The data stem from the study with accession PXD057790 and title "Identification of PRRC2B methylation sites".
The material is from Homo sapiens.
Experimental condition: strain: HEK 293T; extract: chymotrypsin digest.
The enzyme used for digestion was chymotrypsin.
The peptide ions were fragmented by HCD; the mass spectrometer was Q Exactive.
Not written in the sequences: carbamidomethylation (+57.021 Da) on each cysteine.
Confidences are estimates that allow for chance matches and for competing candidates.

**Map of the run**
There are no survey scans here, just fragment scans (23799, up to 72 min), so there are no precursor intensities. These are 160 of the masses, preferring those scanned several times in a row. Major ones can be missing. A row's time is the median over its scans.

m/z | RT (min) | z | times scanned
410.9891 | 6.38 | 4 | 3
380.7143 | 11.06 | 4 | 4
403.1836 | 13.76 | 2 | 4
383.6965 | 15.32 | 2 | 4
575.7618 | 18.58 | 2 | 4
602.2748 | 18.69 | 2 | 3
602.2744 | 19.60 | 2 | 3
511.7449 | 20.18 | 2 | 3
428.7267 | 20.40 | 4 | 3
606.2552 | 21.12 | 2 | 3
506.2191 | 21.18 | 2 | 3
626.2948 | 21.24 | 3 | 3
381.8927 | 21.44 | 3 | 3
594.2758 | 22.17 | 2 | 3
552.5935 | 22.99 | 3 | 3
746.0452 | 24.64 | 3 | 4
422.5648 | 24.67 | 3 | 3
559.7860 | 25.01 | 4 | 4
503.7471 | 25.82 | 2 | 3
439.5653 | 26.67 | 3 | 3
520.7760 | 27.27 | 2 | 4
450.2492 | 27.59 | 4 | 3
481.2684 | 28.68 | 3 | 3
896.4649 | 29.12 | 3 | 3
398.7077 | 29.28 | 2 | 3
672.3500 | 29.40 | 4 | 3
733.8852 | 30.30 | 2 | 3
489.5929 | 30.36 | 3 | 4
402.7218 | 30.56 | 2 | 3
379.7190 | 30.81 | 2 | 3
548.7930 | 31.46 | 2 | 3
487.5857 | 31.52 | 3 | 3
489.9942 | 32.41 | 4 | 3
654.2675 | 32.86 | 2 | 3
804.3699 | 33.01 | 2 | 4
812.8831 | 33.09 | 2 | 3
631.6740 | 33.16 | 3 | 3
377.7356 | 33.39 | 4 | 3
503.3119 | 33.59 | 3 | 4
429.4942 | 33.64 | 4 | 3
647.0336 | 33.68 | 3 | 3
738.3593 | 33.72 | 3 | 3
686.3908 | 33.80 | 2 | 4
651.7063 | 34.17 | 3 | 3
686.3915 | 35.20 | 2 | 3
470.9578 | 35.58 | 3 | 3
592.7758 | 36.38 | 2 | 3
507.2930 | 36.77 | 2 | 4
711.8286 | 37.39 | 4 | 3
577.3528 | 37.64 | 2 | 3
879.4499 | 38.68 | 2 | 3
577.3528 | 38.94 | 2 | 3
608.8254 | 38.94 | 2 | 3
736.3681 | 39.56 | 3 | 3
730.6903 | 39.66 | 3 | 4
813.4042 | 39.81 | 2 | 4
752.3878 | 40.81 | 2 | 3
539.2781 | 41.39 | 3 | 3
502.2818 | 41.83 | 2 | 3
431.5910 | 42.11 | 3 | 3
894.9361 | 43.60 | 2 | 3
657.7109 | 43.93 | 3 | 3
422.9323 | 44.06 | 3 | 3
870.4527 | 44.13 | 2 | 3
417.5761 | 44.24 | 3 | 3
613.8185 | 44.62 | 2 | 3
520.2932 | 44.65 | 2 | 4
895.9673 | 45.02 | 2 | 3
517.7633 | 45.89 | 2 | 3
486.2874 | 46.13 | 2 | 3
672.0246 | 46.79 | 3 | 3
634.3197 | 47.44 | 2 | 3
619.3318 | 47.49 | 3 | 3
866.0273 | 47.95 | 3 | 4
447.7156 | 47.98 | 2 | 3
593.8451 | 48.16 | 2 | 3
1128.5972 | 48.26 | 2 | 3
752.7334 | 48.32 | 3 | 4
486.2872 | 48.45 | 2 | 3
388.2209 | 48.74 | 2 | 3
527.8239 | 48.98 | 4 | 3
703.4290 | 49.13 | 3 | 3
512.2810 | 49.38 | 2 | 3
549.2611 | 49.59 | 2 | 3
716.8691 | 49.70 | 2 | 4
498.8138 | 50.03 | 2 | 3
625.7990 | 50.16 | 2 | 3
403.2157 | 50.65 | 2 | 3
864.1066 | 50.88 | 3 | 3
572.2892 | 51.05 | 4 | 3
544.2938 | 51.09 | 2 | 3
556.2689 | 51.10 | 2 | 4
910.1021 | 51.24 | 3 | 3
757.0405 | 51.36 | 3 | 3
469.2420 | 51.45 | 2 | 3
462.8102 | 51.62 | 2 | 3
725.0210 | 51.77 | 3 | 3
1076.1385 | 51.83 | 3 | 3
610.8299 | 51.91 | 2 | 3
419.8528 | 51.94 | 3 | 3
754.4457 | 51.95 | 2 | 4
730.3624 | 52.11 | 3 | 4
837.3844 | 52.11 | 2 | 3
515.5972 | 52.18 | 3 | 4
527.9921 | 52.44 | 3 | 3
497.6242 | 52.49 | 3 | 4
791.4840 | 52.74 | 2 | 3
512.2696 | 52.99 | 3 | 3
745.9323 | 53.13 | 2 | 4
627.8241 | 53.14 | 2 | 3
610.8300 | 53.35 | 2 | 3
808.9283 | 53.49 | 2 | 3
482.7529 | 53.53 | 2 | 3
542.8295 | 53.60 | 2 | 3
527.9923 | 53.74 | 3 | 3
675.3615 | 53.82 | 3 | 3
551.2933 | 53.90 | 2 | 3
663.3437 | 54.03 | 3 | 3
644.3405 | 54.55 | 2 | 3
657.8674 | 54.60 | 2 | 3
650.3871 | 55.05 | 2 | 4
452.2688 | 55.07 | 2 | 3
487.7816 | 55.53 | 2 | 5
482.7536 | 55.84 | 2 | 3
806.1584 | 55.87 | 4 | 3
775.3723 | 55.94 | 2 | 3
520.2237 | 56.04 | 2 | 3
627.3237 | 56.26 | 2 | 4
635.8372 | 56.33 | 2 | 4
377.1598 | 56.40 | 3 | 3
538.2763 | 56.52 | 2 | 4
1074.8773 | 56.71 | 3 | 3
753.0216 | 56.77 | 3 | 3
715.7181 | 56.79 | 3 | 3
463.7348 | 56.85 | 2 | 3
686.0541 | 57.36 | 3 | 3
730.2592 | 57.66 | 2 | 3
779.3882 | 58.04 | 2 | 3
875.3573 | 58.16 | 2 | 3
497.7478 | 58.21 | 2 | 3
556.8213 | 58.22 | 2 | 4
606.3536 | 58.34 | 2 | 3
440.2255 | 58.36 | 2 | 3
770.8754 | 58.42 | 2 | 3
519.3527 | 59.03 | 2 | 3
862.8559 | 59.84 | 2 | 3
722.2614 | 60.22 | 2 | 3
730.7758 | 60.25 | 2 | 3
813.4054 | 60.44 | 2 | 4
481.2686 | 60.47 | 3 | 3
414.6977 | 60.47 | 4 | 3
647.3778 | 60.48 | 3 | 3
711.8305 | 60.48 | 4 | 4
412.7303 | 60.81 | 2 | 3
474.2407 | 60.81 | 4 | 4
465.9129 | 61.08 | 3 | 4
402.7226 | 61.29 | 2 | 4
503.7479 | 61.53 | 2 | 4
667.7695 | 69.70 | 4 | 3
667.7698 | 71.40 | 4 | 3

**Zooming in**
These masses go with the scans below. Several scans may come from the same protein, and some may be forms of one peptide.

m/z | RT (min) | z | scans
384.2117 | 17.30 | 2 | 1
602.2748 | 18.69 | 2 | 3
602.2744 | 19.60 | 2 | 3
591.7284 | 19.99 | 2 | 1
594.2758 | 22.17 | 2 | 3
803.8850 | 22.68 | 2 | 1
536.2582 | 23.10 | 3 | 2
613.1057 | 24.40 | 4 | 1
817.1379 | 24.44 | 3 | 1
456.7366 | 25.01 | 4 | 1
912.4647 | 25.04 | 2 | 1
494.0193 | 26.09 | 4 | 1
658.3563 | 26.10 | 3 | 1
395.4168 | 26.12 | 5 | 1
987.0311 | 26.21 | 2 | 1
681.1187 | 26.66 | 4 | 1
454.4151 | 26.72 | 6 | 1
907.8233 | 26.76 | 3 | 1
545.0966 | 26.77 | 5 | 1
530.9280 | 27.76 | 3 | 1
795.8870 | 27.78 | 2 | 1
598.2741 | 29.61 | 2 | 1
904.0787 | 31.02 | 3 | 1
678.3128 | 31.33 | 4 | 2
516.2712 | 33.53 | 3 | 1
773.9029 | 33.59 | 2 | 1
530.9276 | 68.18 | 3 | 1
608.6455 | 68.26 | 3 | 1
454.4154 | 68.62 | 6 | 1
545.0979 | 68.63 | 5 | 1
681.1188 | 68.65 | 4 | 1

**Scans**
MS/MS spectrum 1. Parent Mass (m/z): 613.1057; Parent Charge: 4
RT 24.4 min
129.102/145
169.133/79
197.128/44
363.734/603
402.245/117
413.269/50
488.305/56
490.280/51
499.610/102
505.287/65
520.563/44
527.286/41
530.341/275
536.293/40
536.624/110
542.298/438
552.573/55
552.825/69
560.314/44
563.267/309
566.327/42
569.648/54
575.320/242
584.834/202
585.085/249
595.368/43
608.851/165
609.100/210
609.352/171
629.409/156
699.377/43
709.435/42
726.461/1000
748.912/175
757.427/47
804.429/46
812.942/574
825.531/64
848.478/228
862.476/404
Top hit: LEEERRKKEQAVQVPVKGRGL - 0.90
Source protein: Protein PRRC2B (PRRC2B, Q5JSZ5)
Marked peaks: {"169.133": "int. VP-CO", "197.128": "int. VP", "363.734": "y7++", "402.245": "y4", "413.269": "y8++", "499.610": "b12+++", "530.341": "y5", "542.298": "b13+++", "552.573": "y19++++", "552.825": "y19++++ 13C", "575.320": "b14+++", "584.834": "y20++++", "585.085": "y20++++ 13C", "595.368": "int. PVKGRG", "608.851": "precursor-NH3++++", "609.100": "precursor-NH3++++ 13C", "609.352": "precursor-NH3++++ 13C2", "629.409": "y6", "699.377": "b11++", "709.435": "y7-NH3", "726.461": "y7", "748.912": "b12++", "804.429": "b13-NH3++", "812.942": "b13++", "825.531": "y8", "862.476": "b14++"}

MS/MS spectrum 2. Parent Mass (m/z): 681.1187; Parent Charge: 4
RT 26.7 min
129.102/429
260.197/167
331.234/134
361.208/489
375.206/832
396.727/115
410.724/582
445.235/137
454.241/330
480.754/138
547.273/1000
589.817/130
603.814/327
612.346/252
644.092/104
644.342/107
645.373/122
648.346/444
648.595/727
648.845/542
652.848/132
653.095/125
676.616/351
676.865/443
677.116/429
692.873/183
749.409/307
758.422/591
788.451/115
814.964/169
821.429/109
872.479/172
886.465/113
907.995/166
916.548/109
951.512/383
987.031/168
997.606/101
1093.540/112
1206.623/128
Top hit: ALERAAHASADLPEASSKKAEKEAKL - 0.90
Source protein: Protein PRRC2B (PRRC2B, Q5JSZ5)
Marked peaks: {"260.197": "y2", "331.234": "y3", "375.206": "b7++", "410.724": "b8++", "445.235": "b9-H2O++", "454.241": "b9++", "480.754": "b10-H2O++", "547.273": "b11++", "603.814": "b12++", "612.346": "b6", "645.373": "y12++", "676.616": "precursor-H2O++++", "676.865": "precursor-NH3++++", "677.116": "precursor-NH3++++ 13C", "749.409": "b7", "758.422": "y14++", "788.451": "y7", "814.964": "y15++", "821.429": "b24+++", "872.479": "y16++", "907.995": "y17++", "916.548": "y8", "951.512": "y18++", "987.031": "y19++", "1093.540": "b11", "1206.623": "b12"}

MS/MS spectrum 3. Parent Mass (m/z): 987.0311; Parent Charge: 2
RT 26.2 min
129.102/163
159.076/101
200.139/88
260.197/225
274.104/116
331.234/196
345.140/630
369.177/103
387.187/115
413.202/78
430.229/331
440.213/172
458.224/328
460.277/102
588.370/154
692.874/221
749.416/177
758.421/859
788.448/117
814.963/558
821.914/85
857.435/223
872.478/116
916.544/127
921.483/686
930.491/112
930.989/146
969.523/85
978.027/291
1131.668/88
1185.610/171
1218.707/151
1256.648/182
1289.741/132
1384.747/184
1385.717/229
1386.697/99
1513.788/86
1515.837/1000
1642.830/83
Against scan 2, this peptide measures about 748.40 Da lighter. Recurring here: scan 2's y2, y3, y7, y8, y14++, y15++ and y16++. Shifted by that mass: that scan's b11 to 345.140 (b4 here), b12 to 458.224 (b5 here).
Top hit: ASADLPEASSKKAEKEAKL - 0.99
Source protein: Protein PRRC2B (PRRC2B, Q5JSZ5)
Marked peaks: {"159.076": "b2", "200.139": "int. KA", "260.197": "y2", "274.104": "int. SAD", "331.234": "y3", "345.140": "b4", "369.177": "int. EKE-H2O", "387.187": "int. EKE", "430.229": "a5", "440.213": "b5-H2O", "458.224": "b5", "460.277": "y4", "588.370": "y5", "749.416": "y14-H2O++", "758.421": "y14++", "788.448": "y7", "814.963": "y15++", "821.914": "b16++", "857.435": "b17++", "872.478": "y16++", "916.544": "y8", "921.483": "b18++", "978.027": "precursor-H2O++", "1131.668": "y10", "1185.610": "b12", "1218.707": "y11", "1256.648": "b13", "1289.741": "y12", "1513.788": "b15", "1515.837": "y14", "1642.830": "b16"}

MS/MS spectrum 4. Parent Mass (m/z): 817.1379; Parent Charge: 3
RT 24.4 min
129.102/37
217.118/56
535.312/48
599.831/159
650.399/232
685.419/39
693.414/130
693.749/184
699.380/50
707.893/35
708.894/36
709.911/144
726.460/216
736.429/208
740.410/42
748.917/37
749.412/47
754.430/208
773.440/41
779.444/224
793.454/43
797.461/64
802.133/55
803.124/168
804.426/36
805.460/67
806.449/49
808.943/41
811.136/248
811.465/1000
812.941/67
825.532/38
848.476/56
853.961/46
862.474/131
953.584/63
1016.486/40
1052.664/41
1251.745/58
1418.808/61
The same neutral mass as scan 1, in a different charge state and at about the same time. Shared peaks include scan 1's b11++, b12++, b13++, b14++, y7 and y8.
Top hit: LEEERRKKEQAVQVPVKGRGL - 0.90
Source protein: Protein PRRC2B (PRRC2B, Q5JSZ5)
Marked peaks: {"535.312": "b8++", "599.831": "b9++", "693.414": "y18+++", "693.749": "y18+++ 13C", "699.380": "b11++", "726.460": "y7", "736.429": "y19+++", "740.410": "b12-NH3++", "748.917": "b12++", "749.412": "b12++ 13C", "779.444": "y20+++", "804.426": "b13-NH3++", "811.136": "precursor-H2O+++", "811.465": "precursor-NH3+++", "812.941": "b13++", "825.532": "y8", "853.961": "b14-NH3++", "862.474": "b14++", "953.584": "y9", "1052.664": "y10", "1251.745": "y12"}

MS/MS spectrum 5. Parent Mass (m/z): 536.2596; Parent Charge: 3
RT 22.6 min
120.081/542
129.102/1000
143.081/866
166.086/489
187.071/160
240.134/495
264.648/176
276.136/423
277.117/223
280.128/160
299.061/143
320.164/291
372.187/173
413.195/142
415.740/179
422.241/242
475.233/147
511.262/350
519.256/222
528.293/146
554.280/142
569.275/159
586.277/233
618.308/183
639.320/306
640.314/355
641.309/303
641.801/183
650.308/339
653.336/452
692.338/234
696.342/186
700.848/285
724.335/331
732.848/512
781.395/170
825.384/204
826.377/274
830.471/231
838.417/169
Top hit: AAPRAGEQGEAM[+15.9949]KQF - 0.99
Source protein: Protein PRRC2B (PRRC2B, Q5JSZ5)
Marked peaks: {"120.081": "immonium F", "143.081": "b2", "166.086": "y1", "187.071": "int. GE", "240.134": "b3", "276.136": "y2-H2O", "277.117": "y2-NH3", "422.241": "y3", "475.233": "b10-H2O++", "511.262": "int. PRAGE", "569.275": "y4", "639.320": "int. PRAGEQ", "640.314": "y5", "653.336": "b7", "700.848": "y13-CH4SO++", "724.335": "y13-NH3++", "732.848": "y13++", "781.395": "b8", "826.377": "y7", "838.417": "b9"}

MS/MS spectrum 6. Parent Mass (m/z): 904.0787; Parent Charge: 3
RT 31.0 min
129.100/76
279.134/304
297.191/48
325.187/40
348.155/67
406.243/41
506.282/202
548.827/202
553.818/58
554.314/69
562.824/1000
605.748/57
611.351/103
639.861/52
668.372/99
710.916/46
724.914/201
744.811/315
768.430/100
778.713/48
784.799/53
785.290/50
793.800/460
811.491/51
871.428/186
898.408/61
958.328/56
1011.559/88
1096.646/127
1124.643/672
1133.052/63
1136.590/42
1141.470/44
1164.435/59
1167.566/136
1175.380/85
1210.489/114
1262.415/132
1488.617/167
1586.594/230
Top hit: KVKRSPDEALPGGLSGCSSGSGHS[+79.9663]PY - 0.85
Source protein: Protein PRRC2B (PRRC2B, Q5JSZ5)
Marked peaks: {"279.134": "y2", "325.187": "int. LPGG", "348.155": "y3-H3PO4", "406.243": "b7++", "506.282": "b9++", "553.818": "b10-H2O++", "554.314": "b10-NH3++", "562.824": "b10++", "611.351": "b11++", "639.861": "b12++", "668.372": "b13++", "724.914": "b14++", "744.811": "y16-H3PO4++", "768.430": "b15++", "784.799": "y16-H2O++", "793.800": "y16++", "871.428": "precursor-H3PO4+++", "898.408": "precursor-NH3+++", "958.328": "y9", "1011.559": "b9", "1096.646": "a10", "1124.643": "b10", "1133.052": "b23++", "1164.435": "y12-H3PO4", "1167.566": "b24-H3PO4++", "1175.380": "y11", "1262.415": "y12", "1488.617": "y16-H3PO4", "1586.594": "y16"}

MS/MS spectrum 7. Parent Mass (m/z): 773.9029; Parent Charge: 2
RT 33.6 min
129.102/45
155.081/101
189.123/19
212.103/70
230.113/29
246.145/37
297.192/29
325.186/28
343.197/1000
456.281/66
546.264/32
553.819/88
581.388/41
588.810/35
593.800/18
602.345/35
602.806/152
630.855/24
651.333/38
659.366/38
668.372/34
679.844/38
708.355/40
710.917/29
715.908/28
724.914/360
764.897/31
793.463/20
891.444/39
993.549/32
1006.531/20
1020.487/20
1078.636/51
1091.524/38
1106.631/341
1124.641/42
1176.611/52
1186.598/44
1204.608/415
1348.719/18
Top hit: KVKRS[+79.9663]PDEALPGGL - 0.85
Source protein: Protein PRRC2B (PRRC2B, Q5JSZ5)
Marked peaks: {"155.081": "int. PG", "189.123": "y2", "212.103": "int. PGG", "246.145": "y3", "325.186": "y4-H2O", "343.197": "y4", "456.281": "y5", "546.264": "b9++", "553.819": "b10-H3PO4++", "581.388": "b5-H3PO4", "593.800": "b10-H2O++", "602.345": "b11-H3PO4++", "602.806": "b10++", "630.855": "b12-H3PO4++", "651.333": "b11++", "659.366": "b13-H3PO4++", "679.844": "b12++", "708.355": "b13++", "724.914": "precursor-H3PO4++", "764.897": "precursor-H2O++", "793.463": "b7-H3PO4", "891.444": "b7", "993.549": "b9-H3PO4", "1020.487": "b8", "1091.524": "b9", "1106.631": "b10-H3PO4", "1176.611": "a10", "1186.598": "b10-H2O", "1204.608": "b10"}

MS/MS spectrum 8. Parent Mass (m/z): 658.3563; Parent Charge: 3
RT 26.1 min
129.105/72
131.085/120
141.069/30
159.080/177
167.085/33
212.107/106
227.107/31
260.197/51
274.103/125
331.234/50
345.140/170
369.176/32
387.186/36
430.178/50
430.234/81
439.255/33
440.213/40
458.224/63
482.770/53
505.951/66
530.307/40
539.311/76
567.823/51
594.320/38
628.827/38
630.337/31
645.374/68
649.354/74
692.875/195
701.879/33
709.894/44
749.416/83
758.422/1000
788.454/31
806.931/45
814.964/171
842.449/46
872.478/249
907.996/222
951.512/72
The same neutral mass as scan 3, in a different charge state and at about the same time. The peaks in common include scan 3's b4, b5, y2, y3, y7, y14++, y15++ and y16++.
Top hit: ASADLPEASSKKAEKEAKL - 0.99
Source protein: Protein PRRC2B (PRRC2B, Q5JSZ5)
Marked peaks: {"260.197": "y2", "274.103": "int. SAD", "331.234": "y3", "345.140": "b4", "369.176": "int. EKE-H2O", "387.186": "int. EKE", "440.213": "b5-H2O", "458.224": "b5", "628.827": "b13++", "645.374": "y12++", "709.894": "y13++", "749.416": "y14-H2O++", "758.422": "y14++", "788.454": "y7", "814.964": "y15++", "872.478": "y16++", "907.996": "y17++", "951.512": "y18++"}

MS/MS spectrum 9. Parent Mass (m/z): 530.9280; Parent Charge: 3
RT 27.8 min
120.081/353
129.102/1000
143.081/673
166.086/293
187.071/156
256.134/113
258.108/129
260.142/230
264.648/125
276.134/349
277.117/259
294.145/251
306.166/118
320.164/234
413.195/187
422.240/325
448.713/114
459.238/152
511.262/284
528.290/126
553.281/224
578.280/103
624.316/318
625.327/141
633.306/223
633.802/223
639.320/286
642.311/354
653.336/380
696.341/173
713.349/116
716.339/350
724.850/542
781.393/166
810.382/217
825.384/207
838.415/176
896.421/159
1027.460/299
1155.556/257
Relative to scan 5, this peptide measures about 15.99 Da lighter. The peaks in common include scan 5's b2, b7, b8, b9, y1 and y3. Moved by the same mass, divided by the ion's charge: that scan's y4 to 553.281, y5 to 624.316, y7 to 810.382, y13++ to 724.850.
Top hit: AAPRAGEQGEAMKQF - 0.99
Source protein: Protein PRRC2B (PRRC2B, Q5JSZ5)
Marked peaks: {"120.081": "immonium F", "143.081": "b2", "166.086": "y1", "187.071": "int. GE", "258.108": "int. EQ", "260.142": "int. MK", "276.134": "y2-H2O", "277.117": "y2-NH3", "294.145": "y2", "422.240": "y3", "459.238": "int. AMKQ", "511.262": "int. PRAGE", "553.281": "y4", "624.316": "y5", "639.320": "int. PRAGEQ", "653.336": "b7", "713.349": "b14++", "716.339": "y13-NH3++", "724.850": "y13++", "781.393": "b8", "810.382": "y7", "838.415": "b9"}

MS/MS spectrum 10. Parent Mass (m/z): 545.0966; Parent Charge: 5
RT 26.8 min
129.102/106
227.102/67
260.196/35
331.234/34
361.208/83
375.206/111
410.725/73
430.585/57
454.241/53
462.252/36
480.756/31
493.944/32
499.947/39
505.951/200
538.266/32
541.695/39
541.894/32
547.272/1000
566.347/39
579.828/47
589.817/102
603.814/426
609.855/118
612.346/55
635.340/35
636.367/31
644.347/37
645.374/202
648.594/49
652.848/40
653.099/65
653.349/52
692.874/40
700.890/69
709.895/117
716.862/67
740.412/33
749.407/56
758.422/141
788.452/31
Same neutral mass as scan 2, at another charge and at about the same time. Shared peaks include that scan's b9++, b11++, b12++, y2, y3, y7, y12++ and y14++.
Top hit: ALERAAHASADLPEASSKKAEKEAKL - 0.99
Source protein: Protein PRRC2B (PRRC2B, Q5JSZ5)
Marked peaks: {"227.102": "int. PE", "260.196": "y2", "331.234": "y3", "375.206": "b7++", "410.725": "b8++", "430.585": "y12+++", "454.241": "b9++", "480.756": "b10-H2O++", "505.951": "y14+++", "538.266": "b11-H2O++", "541.695": "precursor-NH3^5", "541.894": "precursor-NH3^5 13C", "547.272": "b11++", "603.814": "b12++", "609.855": "y11++", "612.346": "b6", "636.367": "y12-H2O++", "645.374": "y12++", "700.890": "y13-H2O++", "709.895": "y13++", "716.862": "b14++", "749.407": "b7", "758.422": "y14++", "788.452": "y7"}

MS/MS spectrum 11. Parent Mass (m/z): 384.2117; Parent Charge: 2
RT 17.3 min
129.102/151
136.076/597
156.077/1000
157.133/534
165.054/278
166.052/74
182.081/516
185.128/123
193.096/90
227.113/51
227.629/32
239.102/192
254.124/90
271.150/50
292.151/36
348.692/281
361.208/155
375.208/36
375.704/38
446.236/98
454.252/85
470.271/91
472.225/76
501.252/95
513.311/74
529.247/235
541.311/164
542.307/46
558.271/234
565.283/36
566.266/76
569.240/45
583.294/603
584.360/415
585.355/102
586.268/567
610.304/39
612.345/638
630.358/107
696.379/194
Top hit: ALERAAH - 0.99
Source protein: Protein PRRC2B (PRRC2B, Q5JSZ5)
Marked peaks: {"156.077": "y1", "157.133": "a2", "185.128": "b2", "227.113": "y2", "227.629": "y4++", "292.151": "y5++", "348.692": "y6++", "375.208": "precursor-H2O++", "454.252": "y4", "470.271": "b4", "513.311": "a5", "541.311": "b5", "565.283": "y5-H2O", "566.266": "y5-NH3", "583.294": "y5", "612.345": "b6", "696.379": "y6"}

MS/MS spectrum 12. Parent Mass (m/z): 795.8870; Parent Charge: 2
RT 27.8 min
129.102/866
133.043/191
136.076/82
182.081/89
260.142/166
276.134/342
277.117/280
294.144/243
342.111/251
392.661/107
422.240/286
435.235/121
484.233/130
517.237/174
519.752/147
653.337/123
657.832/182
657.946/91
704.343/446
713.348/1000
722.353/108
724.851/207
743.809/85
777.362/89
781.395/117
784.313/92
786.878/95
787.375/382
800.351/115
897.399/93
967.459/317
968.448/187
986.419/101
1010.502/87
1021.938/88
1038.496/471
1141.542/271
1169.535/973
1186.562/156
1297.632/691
Same neutral mass as scan 9, at another charge and at about the same time. The peaks in common include that scan's b7, b8, b14++, y2, y3 and y13++.
Top hit: AAPRAGEQGEAMKQF - 0.99
Source protein: Protein PRRC2B (PRRC2B, Q5JSZ5)
Marked peaks: {"260.142": "int. MK", "276.134": "y2-H2O", "277.117": "y2-NH3", "294.144": "y2", "422.240": "y3", "484.233": "b10++", "519.752": "b11++", "653.337": "b7", "704.343": "b14-H2O++", "713.348": "b14++", "724.851": "y13++", "781.395": "b8", "786.878": "precursor-H2O++", "787.375": "precursor-NH3++", "967.459": "b10", "1010.502": "a11", "1038.496": "b11", "1141.542": "a12", "1169.535": "b12", "1297.632": "b13"}

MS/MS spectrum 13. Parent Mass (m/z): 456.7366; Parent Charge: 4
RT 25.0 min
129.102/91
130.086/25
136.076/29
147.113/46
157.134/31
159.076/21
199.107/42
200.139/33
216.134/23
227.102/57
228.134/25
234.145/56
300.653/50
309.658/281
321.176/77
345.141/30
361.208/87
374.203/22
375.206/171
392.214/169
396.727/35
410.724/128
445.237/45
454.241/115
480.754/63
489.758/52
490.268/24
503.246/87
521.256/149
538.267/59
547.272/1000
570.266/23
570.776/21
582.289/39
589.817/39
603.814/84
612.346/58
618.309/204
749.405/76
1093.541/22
Against scan 2, the neutral mass is about 897.53 Da lighter. The peaks in common include scan 2's b6, b7, b7++, b8++, b9++, b11, b11++ and b12++. Shifted by that mass, divided by the ion's charge: scan 2's y14++ to 309.658 (y6++ here), y19++ to 538.267 (y11++ here).
Top hit: ALERAAHASADLPEASSK - 0.99
Source protein: Protein PRRC2B (PRRC2B, Q5JSZ5)
Marked peaks: {"129.102": "y1-H2O", "130.086": "y1-NH3", "147.113": "y1", "157.134": "a2", "159.076": "int. AS", "199.107": "int. PE-CO", "216.134": "y2-H2O", "227.102": "int. PE", "234.145": "y2", "300.653": "y6-H2O++", "309.658": "y6++", "321.176": "y3", "345.141": "int. ASAD", "374.203": "y4-H2O", "375.206": "b7++", "392.214": "y4", "410.724": "b8++", "445.237": "b9-H2O++", "454.241": "b9++", "480.754": "b10-H2O++", "489.758": "b10++", "503.246": "y5-H2O", "521.256": "y5", "538.267": "y11++", "547.272": "b11++", "603.814": "b12++", "612.346": "b6", "618.309": "y6", "749.405": "b7", "1093.541": "b11"}

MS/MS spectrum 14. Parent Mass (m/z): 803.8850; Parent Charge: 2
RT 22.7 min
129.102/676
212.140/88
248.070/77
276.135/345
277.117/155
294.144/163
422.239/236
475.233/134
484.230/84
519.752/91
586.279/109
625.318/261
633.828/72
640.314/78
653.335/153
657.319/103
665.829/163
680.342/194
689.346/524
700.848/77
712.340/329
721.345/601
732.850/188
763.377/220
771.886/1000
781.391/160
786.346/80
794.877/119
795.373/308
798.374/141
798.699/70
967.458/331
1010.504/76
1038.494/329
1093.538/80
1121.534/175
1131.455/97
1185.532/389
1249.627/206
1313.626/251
The same neutral mass as scan 5, at another charge and at about the same time. Shared peaks include that scan's b7, b8, y3, y5 and y13++.
Top hit: AAPRAGEQGEAM[+15.9949]KQF - 0.99
Source protein: Protein PRRC2B (PRRC2B, Q5JSZ5)
Marked peaks: {"212.140": "a3", "276.135": "y2-H2O", "277.117": "y2-NH3", "294.144": "y2", "422.239": "y3", "475.233": "int. AM[+15.9949]KQ", "484.230": "b10++", "519.752": "b11++", "640.314": "y5", "653.335": "b7", "657.319": "b13++", "700.848": "y13-CH4SO++", "712.340": "b14-H2O++", "721.345": "b14++", "732.850": "y13++", "763.377": "b8-H2O", "771.886": "precursor-CH4SO++", "781.391": "b8", "794.877": "precursor-H2O++", "795.373": "precursor-NH3++", "967.458": "b10", "1010.504": "a11", "1038.494": "b11", "1121.534": "b12-CH4SO", "1185.532": "b12", "1249.627": "b13-CH4SO", "1313.626": "b13"}

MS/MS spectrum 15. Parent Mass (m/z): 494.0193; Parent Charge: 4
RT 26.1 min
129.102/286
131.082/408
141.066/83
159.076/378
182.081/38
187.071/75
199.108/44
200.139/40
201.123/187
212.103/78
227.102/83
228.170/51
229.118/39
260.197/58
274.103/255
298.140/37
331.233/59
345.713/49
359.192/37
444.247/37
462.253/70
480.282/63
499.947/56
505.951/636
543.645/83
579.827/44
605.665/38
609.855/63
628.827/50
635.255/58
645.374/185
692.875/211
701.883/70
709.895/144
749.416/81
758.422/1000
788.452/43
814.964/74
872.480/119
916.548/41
Same neutral mass as scan 3, in a different charge state and at about the same time. The peaks in common include scan 3's b2, y2, y3, y7, y8, y14++, y15++ and y16++.
Top hit: ASADLPEASSKKAEKEAKL - 0.99
Source protein: Protein PRRC2B (PRRC2B, Q5JSZ5)
Marked peaks: {"131.082": "a2", "141.066": "b2-H2O", "159.076": "b2", "187.071": "int. AD", "199.108": "int. PE-CO", "200.139": "int. KA", "201.123": "int. DL-CO", "212.103": "b3-H2O", "227.102": "int. PE", "229.118": "int. DL", "260.197": "y2", "274.103": "int. SAD", "298.140": "int. PEA", "331.233": "y3", "505.951": "y14+++", "543.645": "y15+++", "605.665": "y17+++", "609.855": "y11++", "628.827": "b13++", "645.374": "y12++", "709.895": "y13++", "749.416": "y14-H2O++", "758.422": "y14++", "788.452": "y7", "814.964": "y15++", "872.480": "y16++", "916.548": "y8"}

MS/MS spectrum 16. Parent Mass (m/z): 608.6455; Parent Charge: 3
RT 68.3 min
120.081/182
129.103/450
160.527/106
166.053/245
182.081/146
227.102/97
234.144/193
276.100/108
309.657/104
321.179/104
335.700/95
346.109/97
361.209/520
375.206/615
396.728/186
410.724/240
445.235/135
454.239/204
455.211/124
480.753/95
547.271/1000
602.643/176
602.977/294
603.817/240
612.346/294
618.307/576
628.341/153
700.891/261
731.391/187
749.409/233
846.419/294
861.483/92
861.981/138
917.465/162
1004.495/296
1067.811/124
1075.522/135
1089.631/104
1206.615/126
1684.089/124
The same neutral mass as scan 13, in a different charge state, but 43 min later. Recurring here: scan 13's b8++, b9++, b11++, b12++, y2, y3, y6 and y6++.
Top hit: ALERAAHASADLPEASSK - 0.99
Source protein: Protein PRRC2B (PRRC2B, Q5JSZ5)
Marked peaks: {"129.103": "y1-H2O", "227.102": "int. PE", "234.144": "y2", "309.657": "y6++", "321.179": "y3", "375.206": "b7++", "410.724": "b8++", "445.235": "b9-H2O++", "454.239": "b9++", "455.211": "int. DLPE", "480.753": "b10-H2O++", "547.271": "b11++", "602.643": "precursor-H2O+++", "602.977": "precursor-H2O+++ 13C", "603.817": "b12++", "612.346": "b6", "618.307": "y6", "731.391": "y7", "749.409": "b7", "846.419": "y8", "1004.495": "y10", "1075.522": "y11", "1206.615": "b12"}

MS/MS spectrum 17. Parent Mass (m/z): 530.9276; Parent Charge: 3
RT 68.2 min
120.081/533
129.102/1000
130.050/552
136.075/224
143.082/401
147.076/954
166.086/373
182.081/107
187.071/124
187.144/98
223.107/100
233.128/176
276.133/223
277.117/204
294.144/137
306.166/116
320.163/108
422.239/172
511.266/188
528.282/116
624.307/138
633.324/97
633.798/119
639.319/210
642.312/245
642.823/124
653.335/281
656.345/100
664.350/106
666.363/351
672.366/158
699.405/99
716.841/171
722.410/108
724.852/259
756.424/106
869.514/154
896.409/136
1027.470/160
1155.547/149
The same precursor as scan 9, but 40 min later. Shared peaks include scan 9's b2, b7, y1, y2, y3 and y13++.
Top hit: AAPRAGEQGEAMKQF - 0.90
Source protein: Protein PRRC2B (PRRC2B, Q5JSZ5)
Marked peaks: {"120.081": "immonium F", "143.082": "b2", "166.086": "y1", "276.133": "y2-H2O", "277.117": "y2-NH3", "294.144": "y2", "422.239": "y3", "639.319": "int. PRAGEQ", "653.335": "b7", "724.852": "y13++"}

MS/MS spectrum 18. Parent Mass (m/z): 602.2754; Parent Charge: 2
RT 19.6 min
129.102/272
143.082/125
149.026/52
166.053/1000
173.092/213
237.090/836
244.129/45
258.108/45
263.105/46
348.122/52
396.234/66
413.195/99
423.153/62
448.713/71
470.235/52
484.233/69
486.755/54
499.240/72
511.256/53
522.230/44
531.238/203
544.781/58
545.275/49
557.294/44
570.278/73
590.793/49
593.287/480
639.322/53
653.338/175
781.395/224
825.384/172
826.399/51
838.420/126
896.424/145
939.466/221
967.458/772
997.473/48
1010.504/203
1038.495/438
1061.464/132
Compared with scan 14, the neutral mass is about 403.22 Da lighter. Recurring here: scan 14's b7, b8, b10, b10++ and b11. Shifted by that mass, divided by the ion's charge: scan 14's y5 to 237.090 (y2 here), y13++ to 531.238 (y10++ here).
Top hit: AAPRAGEQGEAM[+15.9949] - 0.99
Source protein: Protein PRRC2B (PRRC2B, Q5JSZ5)
Marked peaks: {"143.082": "b2", "166.053": "y1", "173.092": "y2-CH4SO", "237.090": "y2", "258.108": "int. EQ", "348.122": "y3-H2O", "396.234": "b4", "423.153": "y4", "484.233": "b10++", "499.240": "y10-CH4SO++", "522.230": "y10-H2O++", "531.238": "y10++", "570.278": "precursor-CH4SO++", "639.322": "int. PRAGEQ", "653.338": "b7", "781.395": "b8", "838.420": "b9", "939.466": "a10", "967.458": "b10", "997.473": "y10-CH4SO", "1010.504": "a11", "1038.495": "b11", "1061.464": "y10"}

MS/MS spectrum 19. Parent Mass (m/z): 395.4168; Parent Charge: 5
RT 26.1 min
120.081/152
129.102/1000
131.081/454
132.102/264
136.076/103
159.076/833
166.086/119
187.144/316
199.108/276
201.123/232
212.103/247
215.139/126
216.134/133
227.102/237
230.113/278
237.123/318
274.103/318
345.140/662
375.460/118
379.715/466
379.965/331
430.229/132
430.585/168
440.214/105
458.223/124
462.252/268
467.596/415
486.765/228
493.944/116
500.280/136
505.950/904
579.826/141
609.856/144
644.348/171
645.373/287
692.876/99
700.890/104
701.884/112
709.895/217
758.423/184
The same neutral mass as scan 3, in a different charge state and at about the same time. Shared peaks include that scan's b2, b4, b5 and y14++.
Top hit: ASADLPEASSKKAEKEAKL - 0.90
Source protein: Protein PRRC2B (PRRC2B, Q5JSZ5)
Marked peaks: {"131.081": "a2", "132.102": "y1", "159.076": "b2", "199.108": "int. PE-CO", "212.103": "b3-H2O", "216.134": "int. SK", "227.102": "int. PE", "230.113": "b3", "274.103": "int. SAD", "345.140": "b4", "430.229": "a5", "430.585": "y12+++", "440.214": "b5-H2O", "458.223": "b5", "505.950": "y14+++", "609.856": "y11++", "645.373": "y12++", "700.890": "y13-H2O++", "709.895": "y13++", "758.423": "y14++"}

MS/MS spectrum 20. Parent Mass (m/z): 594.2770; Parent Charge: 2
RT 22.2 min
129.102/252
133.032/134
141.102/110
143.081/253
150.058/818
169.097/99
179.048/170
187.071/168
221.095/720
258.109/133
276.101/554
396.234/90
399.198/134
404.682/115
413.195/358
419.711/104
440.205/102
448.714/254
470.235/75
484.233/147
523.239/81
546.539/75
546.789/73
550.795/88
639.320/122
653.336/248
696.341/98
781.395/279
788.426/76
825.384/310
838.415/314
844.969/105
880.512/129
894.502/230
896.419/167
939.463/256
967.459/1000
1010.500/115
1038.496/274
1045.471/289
Against scan 18, the neutral mass is about 16.00 Da lighter. The peaks in common include that scan's b2, b4, b7, b8, b9, b10, b10++ and b11. Shifted by that mass, divided by the ion's charge: that scan's y1 to 150.058, y2 to 221.095, y10 to 1045.471, y10++ to 523.239.
Top hit: AAPRAGEQGEAM - 0.99
Source protein: Protein PRRC2B (PRRC2B, Q5JSZ5)
Marked peaks: {"141.102": "int. AP-CO", "143.081": "b2", "150.058": "y1", "169.097": "int. AP", "187.071": "int. GE", "221.095": "y2", "258.109": "int. EQ", "396.234": "b4", "419.711": "b9++", "484.233": "b10++", "523.239": "y10++", "639.320": "int. PRAGEQ", "653.336": "b7", "781.395": "b8", "838.415": "b9", "939.463": "a10", "967.459": "b10", "1010.500": "a11", "1038.496": "b11", "1045.471": "y10"}

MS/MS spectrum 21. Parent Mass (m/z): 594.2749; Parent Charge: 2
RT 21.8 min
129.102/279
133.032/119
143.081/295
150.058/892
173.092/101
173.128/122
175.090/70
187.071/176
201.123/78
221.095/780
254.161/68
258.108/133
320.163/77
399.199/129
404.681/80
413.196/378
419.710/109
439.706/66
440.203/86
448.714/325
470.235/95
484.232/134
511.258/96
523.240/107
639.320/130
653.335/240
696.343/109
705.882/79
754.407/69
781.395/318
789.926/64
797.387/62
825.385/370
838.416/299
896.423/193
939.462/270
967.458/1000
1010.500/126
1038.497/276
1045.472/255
Same precursor as scan 20 and at about the same time. The peaks in common include scan 20's b9++, b10, b10++, b11, y1, y2, y10 and y10++.
Top hit: AAPRAGEQGEAM - 0.99
Source protein: Protein PRRC2B (PRRC2B, Q5JSZ5)
Marked peaks: {"143.081": "b2", "150.058": "y1", "187.071": "int. GE", "221.095": "y2", "254.161": "int. PR", "258.108": "int. EQ", "419.710": "b9++", "484.232": "b10++", "523.240": "y10++", "639.320": "int. PRAGEQ", "653.335": "b7", "781.395": "b8", "838.416": "b9", "939.462": "a10", "967.458": "b10", "1010.500": "a11", "1038.497": "b11", "1045.472": "y10"}

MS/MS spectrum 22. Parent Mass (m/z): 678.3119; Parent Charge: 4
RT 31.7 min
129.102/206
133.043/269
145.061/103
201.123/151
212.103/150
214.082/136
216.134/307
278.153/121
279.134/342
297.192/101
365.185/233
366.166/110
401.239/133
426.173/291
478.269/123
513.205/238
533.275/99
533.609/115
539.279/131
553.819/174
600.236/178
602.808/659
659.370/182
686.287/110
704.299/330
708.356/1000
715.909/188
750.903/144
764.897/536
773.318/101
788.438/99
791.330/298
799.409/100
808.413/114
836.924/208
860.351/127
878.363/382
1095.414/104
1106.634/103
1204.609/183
Relative to scan 7, this peptide measures about 1163.43 Da heavier. Shared peaks include that scan's b10, b10++ and b13++.
Top hit: KVKRS[+79.9663]PDEALPGGLSGCSSGSGHSPY - 0.65
Source protein: Protein PRRC2B (PRRC2B, Q5JSZ5), if the peptide is right
Marked peaks: {"133.043": "immonium C(cam)", "145.061": "int. SG", "201.123": "int. LS", "212.103": "int. PGG", "279.134": "y2", "366.166": "y3", "539.279": "b15+++", "553.819": "b10-H3PO4++", "602.808": "b10++", "659.370": "b13-H3PO4++", "686.287": "y7-H2O", "704.299": "y7", "708.356": "b13++", "715.909": "b14-H3PO4++", "764.897": "b14++", "773.318": "y8-H2O", "791.330": "y8", "799.409": "b15-H2O++", "808.413": "b15++", "836.924": "b16++", "860.351": "y9-H2O", "878.363": "y9", "1095.414": "y11", "1106.634": "b10-H3PO4", "1204.609": "b10"}

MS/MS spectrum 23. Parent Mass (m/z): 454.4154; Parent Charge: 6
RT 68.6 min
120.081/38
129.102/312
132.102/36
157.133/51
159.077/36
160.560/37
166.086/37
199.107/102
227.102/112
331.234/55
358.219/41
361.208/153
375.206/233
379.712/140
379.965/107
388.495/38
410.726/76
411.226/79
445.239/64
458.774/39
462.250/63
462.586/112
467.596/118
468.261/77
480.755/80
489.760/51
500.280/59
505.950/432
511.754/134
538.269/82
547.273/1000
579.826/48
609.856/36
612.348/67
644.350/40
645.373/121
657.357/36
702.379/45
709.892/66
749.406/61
Same neutral mass as scan 10, in a different charge state, but 42 min later. Shared peaks include that scan's b7++, b8++, b11++, y3, y11++, y12++, y13++ and y14+++.
Top hit: ALERAAHASADLPEASSKKAEKEAKL - 0.90
Source protein: Protein PRRC2B (PRRC2B, Q5JSZ5)
Marked peaks: {"132.102": "y1", "157.133": "a2", "159.077": "int. AS", "199.107": "int. PE-CO", "227.102": "int. PE", "331.234": "y3", "375.206": "b7++", "410.726": "b8++", "411.226": "int. LPEA", "445.239": "b9-H2O++", "458.774": "y8++", "480.755": "b10-H2O++", "489.760": "b10++", "505.950": "y14+++", "538.269": "b11-H2O++", "547.273": "b11++", "609.856": "y11++", "612.348": "b6", "645.373": "y12++", "709.892": "y13++", "749.406": "b7"}

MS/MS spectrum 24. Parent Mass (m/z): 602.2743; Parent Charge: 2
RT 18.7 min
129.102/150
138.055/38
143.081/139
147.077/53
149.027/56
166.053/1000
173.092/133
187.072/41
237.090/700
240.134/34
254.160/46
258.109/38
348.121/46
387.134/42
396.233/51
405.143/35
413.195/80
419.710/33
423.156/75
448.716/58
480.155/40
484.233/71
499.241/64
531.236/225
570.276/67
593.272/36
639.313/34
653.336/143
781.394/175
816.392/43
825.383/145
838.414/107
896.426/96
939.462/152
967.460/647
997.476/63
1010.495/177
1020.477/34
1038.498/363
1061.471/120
Same precursor as scan 18. Shared peaks include scan 18's b10, b10++, b11, y1, y2, y4, y10 and y10++.
Top hit: AAPRAGEQGEAM[+15.9949] - 0.99
Source protein: Protein PRRC2B (PRRC2B, Q5JSZ5)
Marked peaks: {"143.081": "b2", "166.053": "y1", "173.092": "y2-CH4SO", "187.072": "int. GE", "237.090": "y2", "240.134": "b3", "254.160": "int. PR", "258.109": "int. EQ", "348.121": "y3-H2O", "396.233": "b4", "405.143": "y4-H2O", "419.710": "b9++", "423.156": "y4", "484.233": "b10++", "499.241": "y10-CH4SO++", "531.236": "y10++", "570.276": "precursor-CH4SO++", "593.272": "precursor-H2O++", "653.336": "b7", "781.394": "b8", "838.414": "b9", "939.462": "a10", "967.460": "b10", "1010.495": "a11", "1020.477": "b11-H2O", "1038.498": "b11", "1061.471": "y10"}

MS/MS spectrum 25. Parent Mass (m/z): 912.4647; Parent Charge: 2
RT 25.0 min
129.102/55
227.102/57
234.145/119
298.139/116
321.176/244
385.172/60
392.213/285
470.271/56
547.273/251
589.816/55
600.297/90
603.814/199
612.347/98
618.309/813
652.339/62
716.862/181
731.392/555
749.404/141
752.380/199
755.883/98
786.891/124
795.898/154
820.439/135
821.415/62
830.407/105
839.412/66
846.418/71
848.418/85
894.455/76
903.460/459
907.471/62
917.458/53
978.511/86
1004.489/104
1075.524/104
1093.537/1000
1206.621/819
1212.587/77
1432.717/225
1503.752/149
Same neutral mass as scan 16, at another charge, but 43 min earlier. Recurring here: scan 16's b12++, y2, y3, y6, y7, y8, y10 and y11.
Top hit: ALERAAHASADLPEASSK - 0.99
Source protein: Protein PRRC2B (PRRC2B, Q5JSZ5)
Marked peaks: {"129.102": "y1-H2O", "227.102": "int. PE", "234.145": "y2", "298.139": "int. PEA", "321.176": "y3", "385.172": "int. PEAS", "392.213": "y4", "470.271": "b4", "547.273": "b11++", "600.297": "y6-H2O", "603.814": "b12++", "612.347": "b6", "618.309": "y6", "652.339": "b13++", "716.862": "b14++", "731.392": "y7", "749.404": "b7", "752.380": "b15++", "755.883": "y15++", "786.891": "b16-H2O++", "795.898": "b16++", "820.439": "b8", "830.407": "b17-H2O++", "839.412": "b17++", "846.418": "y8", "903.460": "precursor-H2O++", "907.471": "b9", "917.458": "y9", "978.511": "b10", "1004.489": "y10", "1075.524": "y11", "1093.537": "b11", "1206.621": "b12", "1212.587": "y12", "1432.717": "b14", "1503.752": "b15"}

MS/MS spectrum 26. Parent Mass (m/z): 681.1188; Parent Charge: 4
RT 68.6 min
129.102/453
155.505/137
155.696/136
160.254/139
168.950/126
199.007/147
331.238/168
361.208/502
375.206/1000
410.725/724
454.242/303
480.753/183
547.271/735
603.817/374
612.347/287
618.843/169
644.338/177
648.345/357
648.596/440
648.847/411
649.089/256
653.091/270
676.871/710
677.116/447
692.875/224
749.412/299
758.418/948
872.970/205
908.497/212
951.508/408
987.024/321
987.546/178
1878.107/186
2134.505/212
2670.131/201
The same precursor as scan 2, but 42 min later. Recurring here: that scan's b8++, b9++, b11++, b12++, y3, y14++, y18++ and y19++.
Top hit: ALERAAHASADLPEASSKKAEKEAKL - 0.90
Source protein: Protein PRRC2B (PRRC2B, Q5JSZ5)
Marked peaks: {"331.238": "y3", "375.206": "b7++", "410.725": "b8++", "454.242": "b9++", "480.753": "b10-H2O++", "547.271": "b11++", "603.817": "b12++", "612.347": "b6", "676.871": "precursor-NH3++++", "677.116": "precursor-NH3++++ 13C", "749.412": "b7", "758.418": "y14++", "951.508": "y18++", "987.024": "y19++"}

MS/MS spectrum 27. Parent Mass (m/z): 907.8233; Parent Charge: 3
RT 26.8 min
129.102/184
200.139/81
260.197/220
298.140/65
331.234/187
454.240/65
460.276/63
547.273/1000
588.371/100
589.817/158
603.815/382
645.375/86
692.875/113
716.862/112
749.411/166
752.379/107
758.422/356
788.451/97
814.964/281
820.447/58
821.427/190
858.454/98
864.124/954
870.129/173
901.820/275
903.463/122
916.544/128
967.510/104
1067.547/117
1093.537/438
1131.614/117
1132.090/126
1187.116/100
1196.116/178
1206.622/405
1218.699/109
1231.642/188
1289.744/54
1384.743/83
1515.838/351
Same neutral mass as scan 23, in a different charge state, but 42 min earlier. The peaks in common include scan 23's b7, b11++, y3 and y12++.
Top hit: ALERAAHASADLPEASSKKAEKEAKL - 0.99
Source protein: Protein PRRC2B (PRRC2B, Q5JSZ5)
Marked peaks: {"200.139": "int. KA", "260.197": "y2", "298.140": "int. PEA", "331.234": "y3", "454.240": "b9++", "460.276": "y4", "547.273": "b11++", "588.371": "y5", "603.815": "b12++", "645.375": "y12++", "716.862": "b14++", "749.411": "b7", "752.379": "b15++", "758.422": "y14++", "788.451": "y7", "814.964": "y15++", "820.447": "b8", "901.820": "precursor-H2O+++", "903.463": "b18++", "916.544": "y8", "967.510": "b19++", "1067.547": "b21++", "1093.537": "b11", "1187.116": "b23-H2O++", "1196.116": "b23++", "1206.622": "b12", "1218.699": "y11", "1231.642": "b24++", "1289.744": "y12", "1515.838": "y14"}

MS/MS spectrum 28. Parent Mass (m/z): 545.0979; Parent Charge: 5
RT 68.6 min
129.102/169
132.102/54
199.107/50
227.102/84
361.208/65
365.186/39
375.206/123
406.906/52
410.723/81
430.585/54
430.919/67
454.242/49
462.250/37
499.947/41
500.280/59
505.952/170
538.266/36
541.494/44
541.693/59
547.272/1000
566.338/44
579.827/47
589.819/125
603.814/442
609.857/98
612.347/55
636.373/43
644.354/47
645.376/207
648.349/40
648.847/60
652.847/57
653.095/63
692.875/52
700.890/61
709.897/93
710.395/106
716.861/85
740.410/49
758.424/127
Same neutral mass as scan 23, in a different charge state and at about the same time. Shared peaks include scan 23's b7++, b8++, b11++, y1, y11++, y12++, y13++ and y14+++.
Top hit: ALERAAHASADLPEASSKKAEKEAKL - 0.90
Source protein: Protein PRRC2B (PRRC2B, Q5JSZ5)
Marked peaks: {"132.102": "y1", "199.107": "int. PE-CO", "227.102": "int. PE", "365.186": "b11+++", "375.206": "b7++", "406.906": "y11+++", "410.723": "b8++", "430.585": "y12+++", "430.919": "y12+++ 13C", "454.242": "b9++", "505.952": "y14+++", "538.266": "b11-H2O++", "541.494": "precursor-H2O^5", "541.693": "precursor-NH3^5", "547.272": "b11++", "566.338": "y10++", "603.814": "b12++", "609.857": "y11++", "612.347": "b6", "636.373": "y12-H2O++", "645.376": "y12++", "700.890": "y13-H2O++", "709.897": "y13++", "710.395": "y13++ 13C", "716.861": "b14++", "758.424": "y14++"}

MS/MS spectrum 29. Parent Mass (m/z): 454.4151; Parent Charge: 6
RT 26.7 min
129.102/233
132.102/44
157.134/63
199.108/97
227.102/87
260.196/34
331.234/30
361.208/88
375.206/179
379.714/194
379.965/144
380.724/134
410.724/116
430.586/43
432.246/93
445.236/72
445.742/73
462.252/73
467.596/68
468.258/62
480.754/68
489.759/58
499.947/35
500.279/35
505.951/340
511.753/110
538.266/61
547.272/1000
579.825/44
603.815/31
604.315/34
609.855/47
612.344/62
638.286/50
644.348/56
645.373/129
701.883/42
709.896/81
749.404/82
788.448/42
Same neutral mass as scan 10, in a different charge state and at about the same time. The peaks in common include that scan's y2, y3, y7, y11++, y12++, y12+++, y13++ and y14+++.
Top hit: ALERAAHASADLPEASSKKAEKEAKL - 0.99
Source protein: Protein PRRC2B (PRRC2B, Q5JSZ5)
Marked peaks: {"132.102": "y1", "157.134": "a2", "199.108": "int. PE-CO", "227.102": "int. PE", "260.196": "y2", "331.234": "y3", "375.206": "b7++", "410.724": "b8++", "430.586": "y12+++", "445.236": "b9-H2O++", "480.754": "b10-H2O++", "489.759": "b10++", "505.951": "y14+++", "538.266": "b11-H2O++", "547.272": "b11++", "603.815": "b12++", "604.315": "b12++ 13C", "609.855": "y11++", "612.344": "b6", "645.373": "y12++", "709.896": "y13++", "749.404": "b7", "788.448": "y7"}

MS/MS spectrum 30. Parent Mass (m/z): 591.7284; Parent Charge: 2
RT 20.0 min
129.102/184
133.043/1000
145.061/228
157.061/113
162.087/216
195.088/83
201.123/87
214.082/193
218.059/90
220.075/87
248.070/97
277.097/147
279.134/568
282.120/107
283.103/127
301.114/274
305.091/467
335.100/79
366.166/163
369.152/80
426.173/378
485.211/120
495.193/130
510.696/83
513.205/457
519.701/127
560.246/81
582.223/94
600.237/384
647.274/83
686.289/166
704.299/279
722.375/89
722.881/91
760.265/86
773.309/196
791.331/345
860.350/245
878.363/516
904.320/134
Top hit: SGCSSGSGHSPY - 0.99
Source protein: Protein PRRC2B (PRRC2B, Q5JSZ5)
Marked peaks: {"133.043": "immonium C(cam)", "145.061": "b2", "195.088": "int. GH", "218.059": "int. GC", "220.075": "int. CS-CO", "248.070": "int. CS", "277.097": "a3", "279.134": "y2", "282.120": "int. SGH", "305.091": "b3", "335.100": "int. CSS", "366.166": "y3", "369.152": "int. SGHS", "485.211": "y4-H2O", "510.696": "y10-H2O++", "519.701": "y10++", "560.246": "y5", "647.274": "y6", "686.289": "y7-H2O", "704.299": "y7", "791.331": "y8", "860.350": "y9-H2O", "878.363": "y9", "904.320": "b10"}

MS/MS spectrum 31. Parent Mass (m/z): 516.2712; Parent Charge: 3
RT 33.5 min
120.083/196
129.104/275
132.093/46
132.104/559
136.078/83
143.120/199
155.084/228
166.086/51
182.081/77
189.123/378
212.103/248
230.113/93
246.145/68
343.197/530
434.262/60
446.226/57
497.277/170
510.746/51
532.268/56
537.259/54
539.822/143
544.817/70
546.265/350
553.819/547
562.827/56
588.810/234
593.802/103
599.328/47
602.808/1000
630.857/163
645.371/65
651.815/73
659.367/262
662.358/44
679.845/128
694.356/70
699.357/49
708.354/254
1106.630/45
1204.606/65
The same neutral mass as scan 7, in a different charge state and at about the same time. Recurring here: scan 7's b9++, b10, b10++, b12++, b13++, y2, y3 and y4.
Top hit: KVKRS[+79.9663]PDEALPGGL - 0.85
Source protein: Protein PRRC2B (PRRC2B, Q5JSZ5)
Marked peaks: {"132.104": "y1", "189.123": "y2", "212.103": "int. PGG", "246.145": "y3", "343.197": "y4", "446.226": "b7++", "497.277": "b9-H3PO4++", "510.746": "b8++", "537.259": "b9-H2O++", "546.265": "b9++", "553.819": "b10-H3PO4++", "593.802": "b10-H2O++", "602.808": "b10++", "630.857": "b12-H3PO4++", "659.367": "b13-H3PO4++", "679.845": "b12++", "708.354": "b13++", "1106.630": "b10-H3PO4", "1204.606": "b10"}

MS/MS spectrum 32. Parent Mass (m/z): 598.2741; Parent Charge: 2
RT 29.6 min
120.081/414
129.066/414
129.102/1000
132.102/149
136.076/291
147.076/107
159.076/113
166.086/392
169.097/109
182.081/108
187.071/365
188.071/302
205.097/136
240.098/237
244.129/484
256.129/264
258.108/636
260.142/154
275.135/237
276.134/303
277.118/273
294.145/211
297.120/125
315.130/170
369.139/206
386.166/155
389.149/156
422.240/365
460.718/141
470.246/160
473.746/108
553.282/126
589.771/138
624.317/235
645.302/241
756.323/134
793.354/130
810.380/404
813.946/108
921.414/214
Against scan 12, the neutral mass is about 395.23 Da lighter. The peaks in common include scan 12's y2 and y3. Moved by the same mass: scan 12's b7 to 258.108 (b3 here), b8 to 386.166 (b4 here).
Top hit: AGEQGEAMKQF - 0.99
Source protein: Protein PRRC2B (PRRC2B, Q5JSZ5)
Marked peaks: {"120.081": "immonium F", "129.066": "b2", "159.076": "int. GE-CO", "166.086": "y1", "187.071": "int. GE", "240.098": "b3-H2O", "258.108": "b3", "260.142": "int. MK", "276.134": "y2-H2O", "277.118": "y2-NH3", "294.145": "y2", "297.120": "int. GEQ-H2O", "315.130": "int. GEQ", "369.139": "b4-NH3", "386.166": "b4", "389.149": "int. GEAM", "422.240": "y3", "460.718": "y8-H2O++", "553.282": "y4", "624.317": "y5", "793.354": "y7-NH3", "810.380": "y7", "921.414": "y8-NH3"}

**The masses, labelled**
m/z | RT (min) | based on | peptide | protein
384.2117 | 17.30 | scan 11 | ALERAAH | PRRC2B
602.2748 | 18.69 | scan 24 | AAPRAGEQGEAM[+15.9949] | PRRC2B
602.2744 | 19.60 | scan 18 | AAPRAGEQGEAM[+15.9949] | PRRC2B
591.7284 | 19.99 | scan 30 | SGCSSGSGHSPY | PRRC2B
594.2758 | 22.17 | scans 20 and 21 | AAPRAGEQGEAM | PRRC2B
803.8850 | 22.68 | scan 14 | AAPRAGEQGEAM[+15.9949]KQF | PRRC2B
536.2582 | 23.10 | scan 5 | AAPRAGEQGEAM[+15.9949]KQF | PRRC2B
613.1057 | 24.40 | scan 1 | LEEERRKKEQAVQVPVKGRGL | PRRC2B
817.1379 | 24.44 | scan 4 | LEEERRKKEQAVQVPVKGRGL | PRRC2B
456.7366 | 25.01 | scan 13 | ALERAAHASADLPEASSK | PRRC2B
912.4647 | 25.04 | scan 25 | ALERAAHASADLPEASSK | PRRC2B
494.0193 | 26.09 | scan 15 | ASADLPEASSKKAEKEAKL | PRRC2B
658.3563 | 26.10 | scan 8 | ASADLPEASSKKAEKEAKL | PRRC2B
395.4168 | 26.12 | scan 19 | ASADLPEASSKKAEKEAKL | PRRC2B
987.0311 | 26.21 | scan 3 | ASADLPEASSKKAEKEAKL | PRRC2B
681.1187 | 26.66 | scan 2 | ALERAAHASADLPEASSKKAEKEAKL | PRRC2B
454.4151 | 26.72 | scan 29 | ALERAAHASADLPEASSKKAEKEAKL | PRRC2B
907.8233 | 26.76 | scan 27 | ALERAAHASADLPEASSKKAEKEAKL | PRRC2B
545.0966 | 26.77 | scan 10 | ALERAAHASADLPEASSKKAEKEAKL | PRRC2B
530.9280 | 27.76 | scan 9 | AAPRAGEQGEAMKQF | PRRC2B
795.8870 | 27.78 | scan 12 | AAPRAGEQGEAMKQF | PRRC2B
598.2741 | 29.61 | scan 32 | AGEQGEAMKQF | PRRC2B
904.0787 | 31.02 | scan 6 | KVKRSPDEALPGGLSGCSSGSGHS[+79.9663]PY | PRRC2B
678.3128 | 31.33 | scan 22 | KVKRS[+79.9663]PDEALPGGLSGCSSGSGHSPY (uncertain) | PRRC2B, if the peptide is right
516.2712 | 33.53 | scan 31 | KVKRS[+79.9663]PDEALPGGL | PRRC2B
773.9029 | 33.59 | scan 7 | KVKRS[+79.9663]PDEALPGGL | PRRC2B
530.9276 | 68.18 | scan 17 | AAPRAGEQGEAMKQF | PRRC2B
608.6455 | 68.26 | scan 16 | ALERAAHASADLPEASSK | PRRC2B
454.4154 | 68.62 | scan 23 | ALERAAHASADLPEASSKKAEKEAKL | PRRC2B
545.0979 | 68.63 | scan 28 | ALERAAHASADLPEASSKKAEKEAKL | PRRC2B
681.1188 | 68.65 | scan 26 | ALERAAHASADLPEASSKKAEKEAKL | PRRC2B

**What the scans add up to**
- Scans 1, 2, 3, 4, 5, 6, 7, 8, 9, 10, 11, 12, 13, 14, 15, 16, 17, 18, 19, 20, 21, 23, 24, 25, 26, 27, 28, 29, 30, 31 and 32: 11 peptides of Protein PRRC2B (PRRC2B, Q5JSZ5). These scans cover residues 1466-1532 and 1574-1594 of its 2229 residues. Scan 22 may belong here too.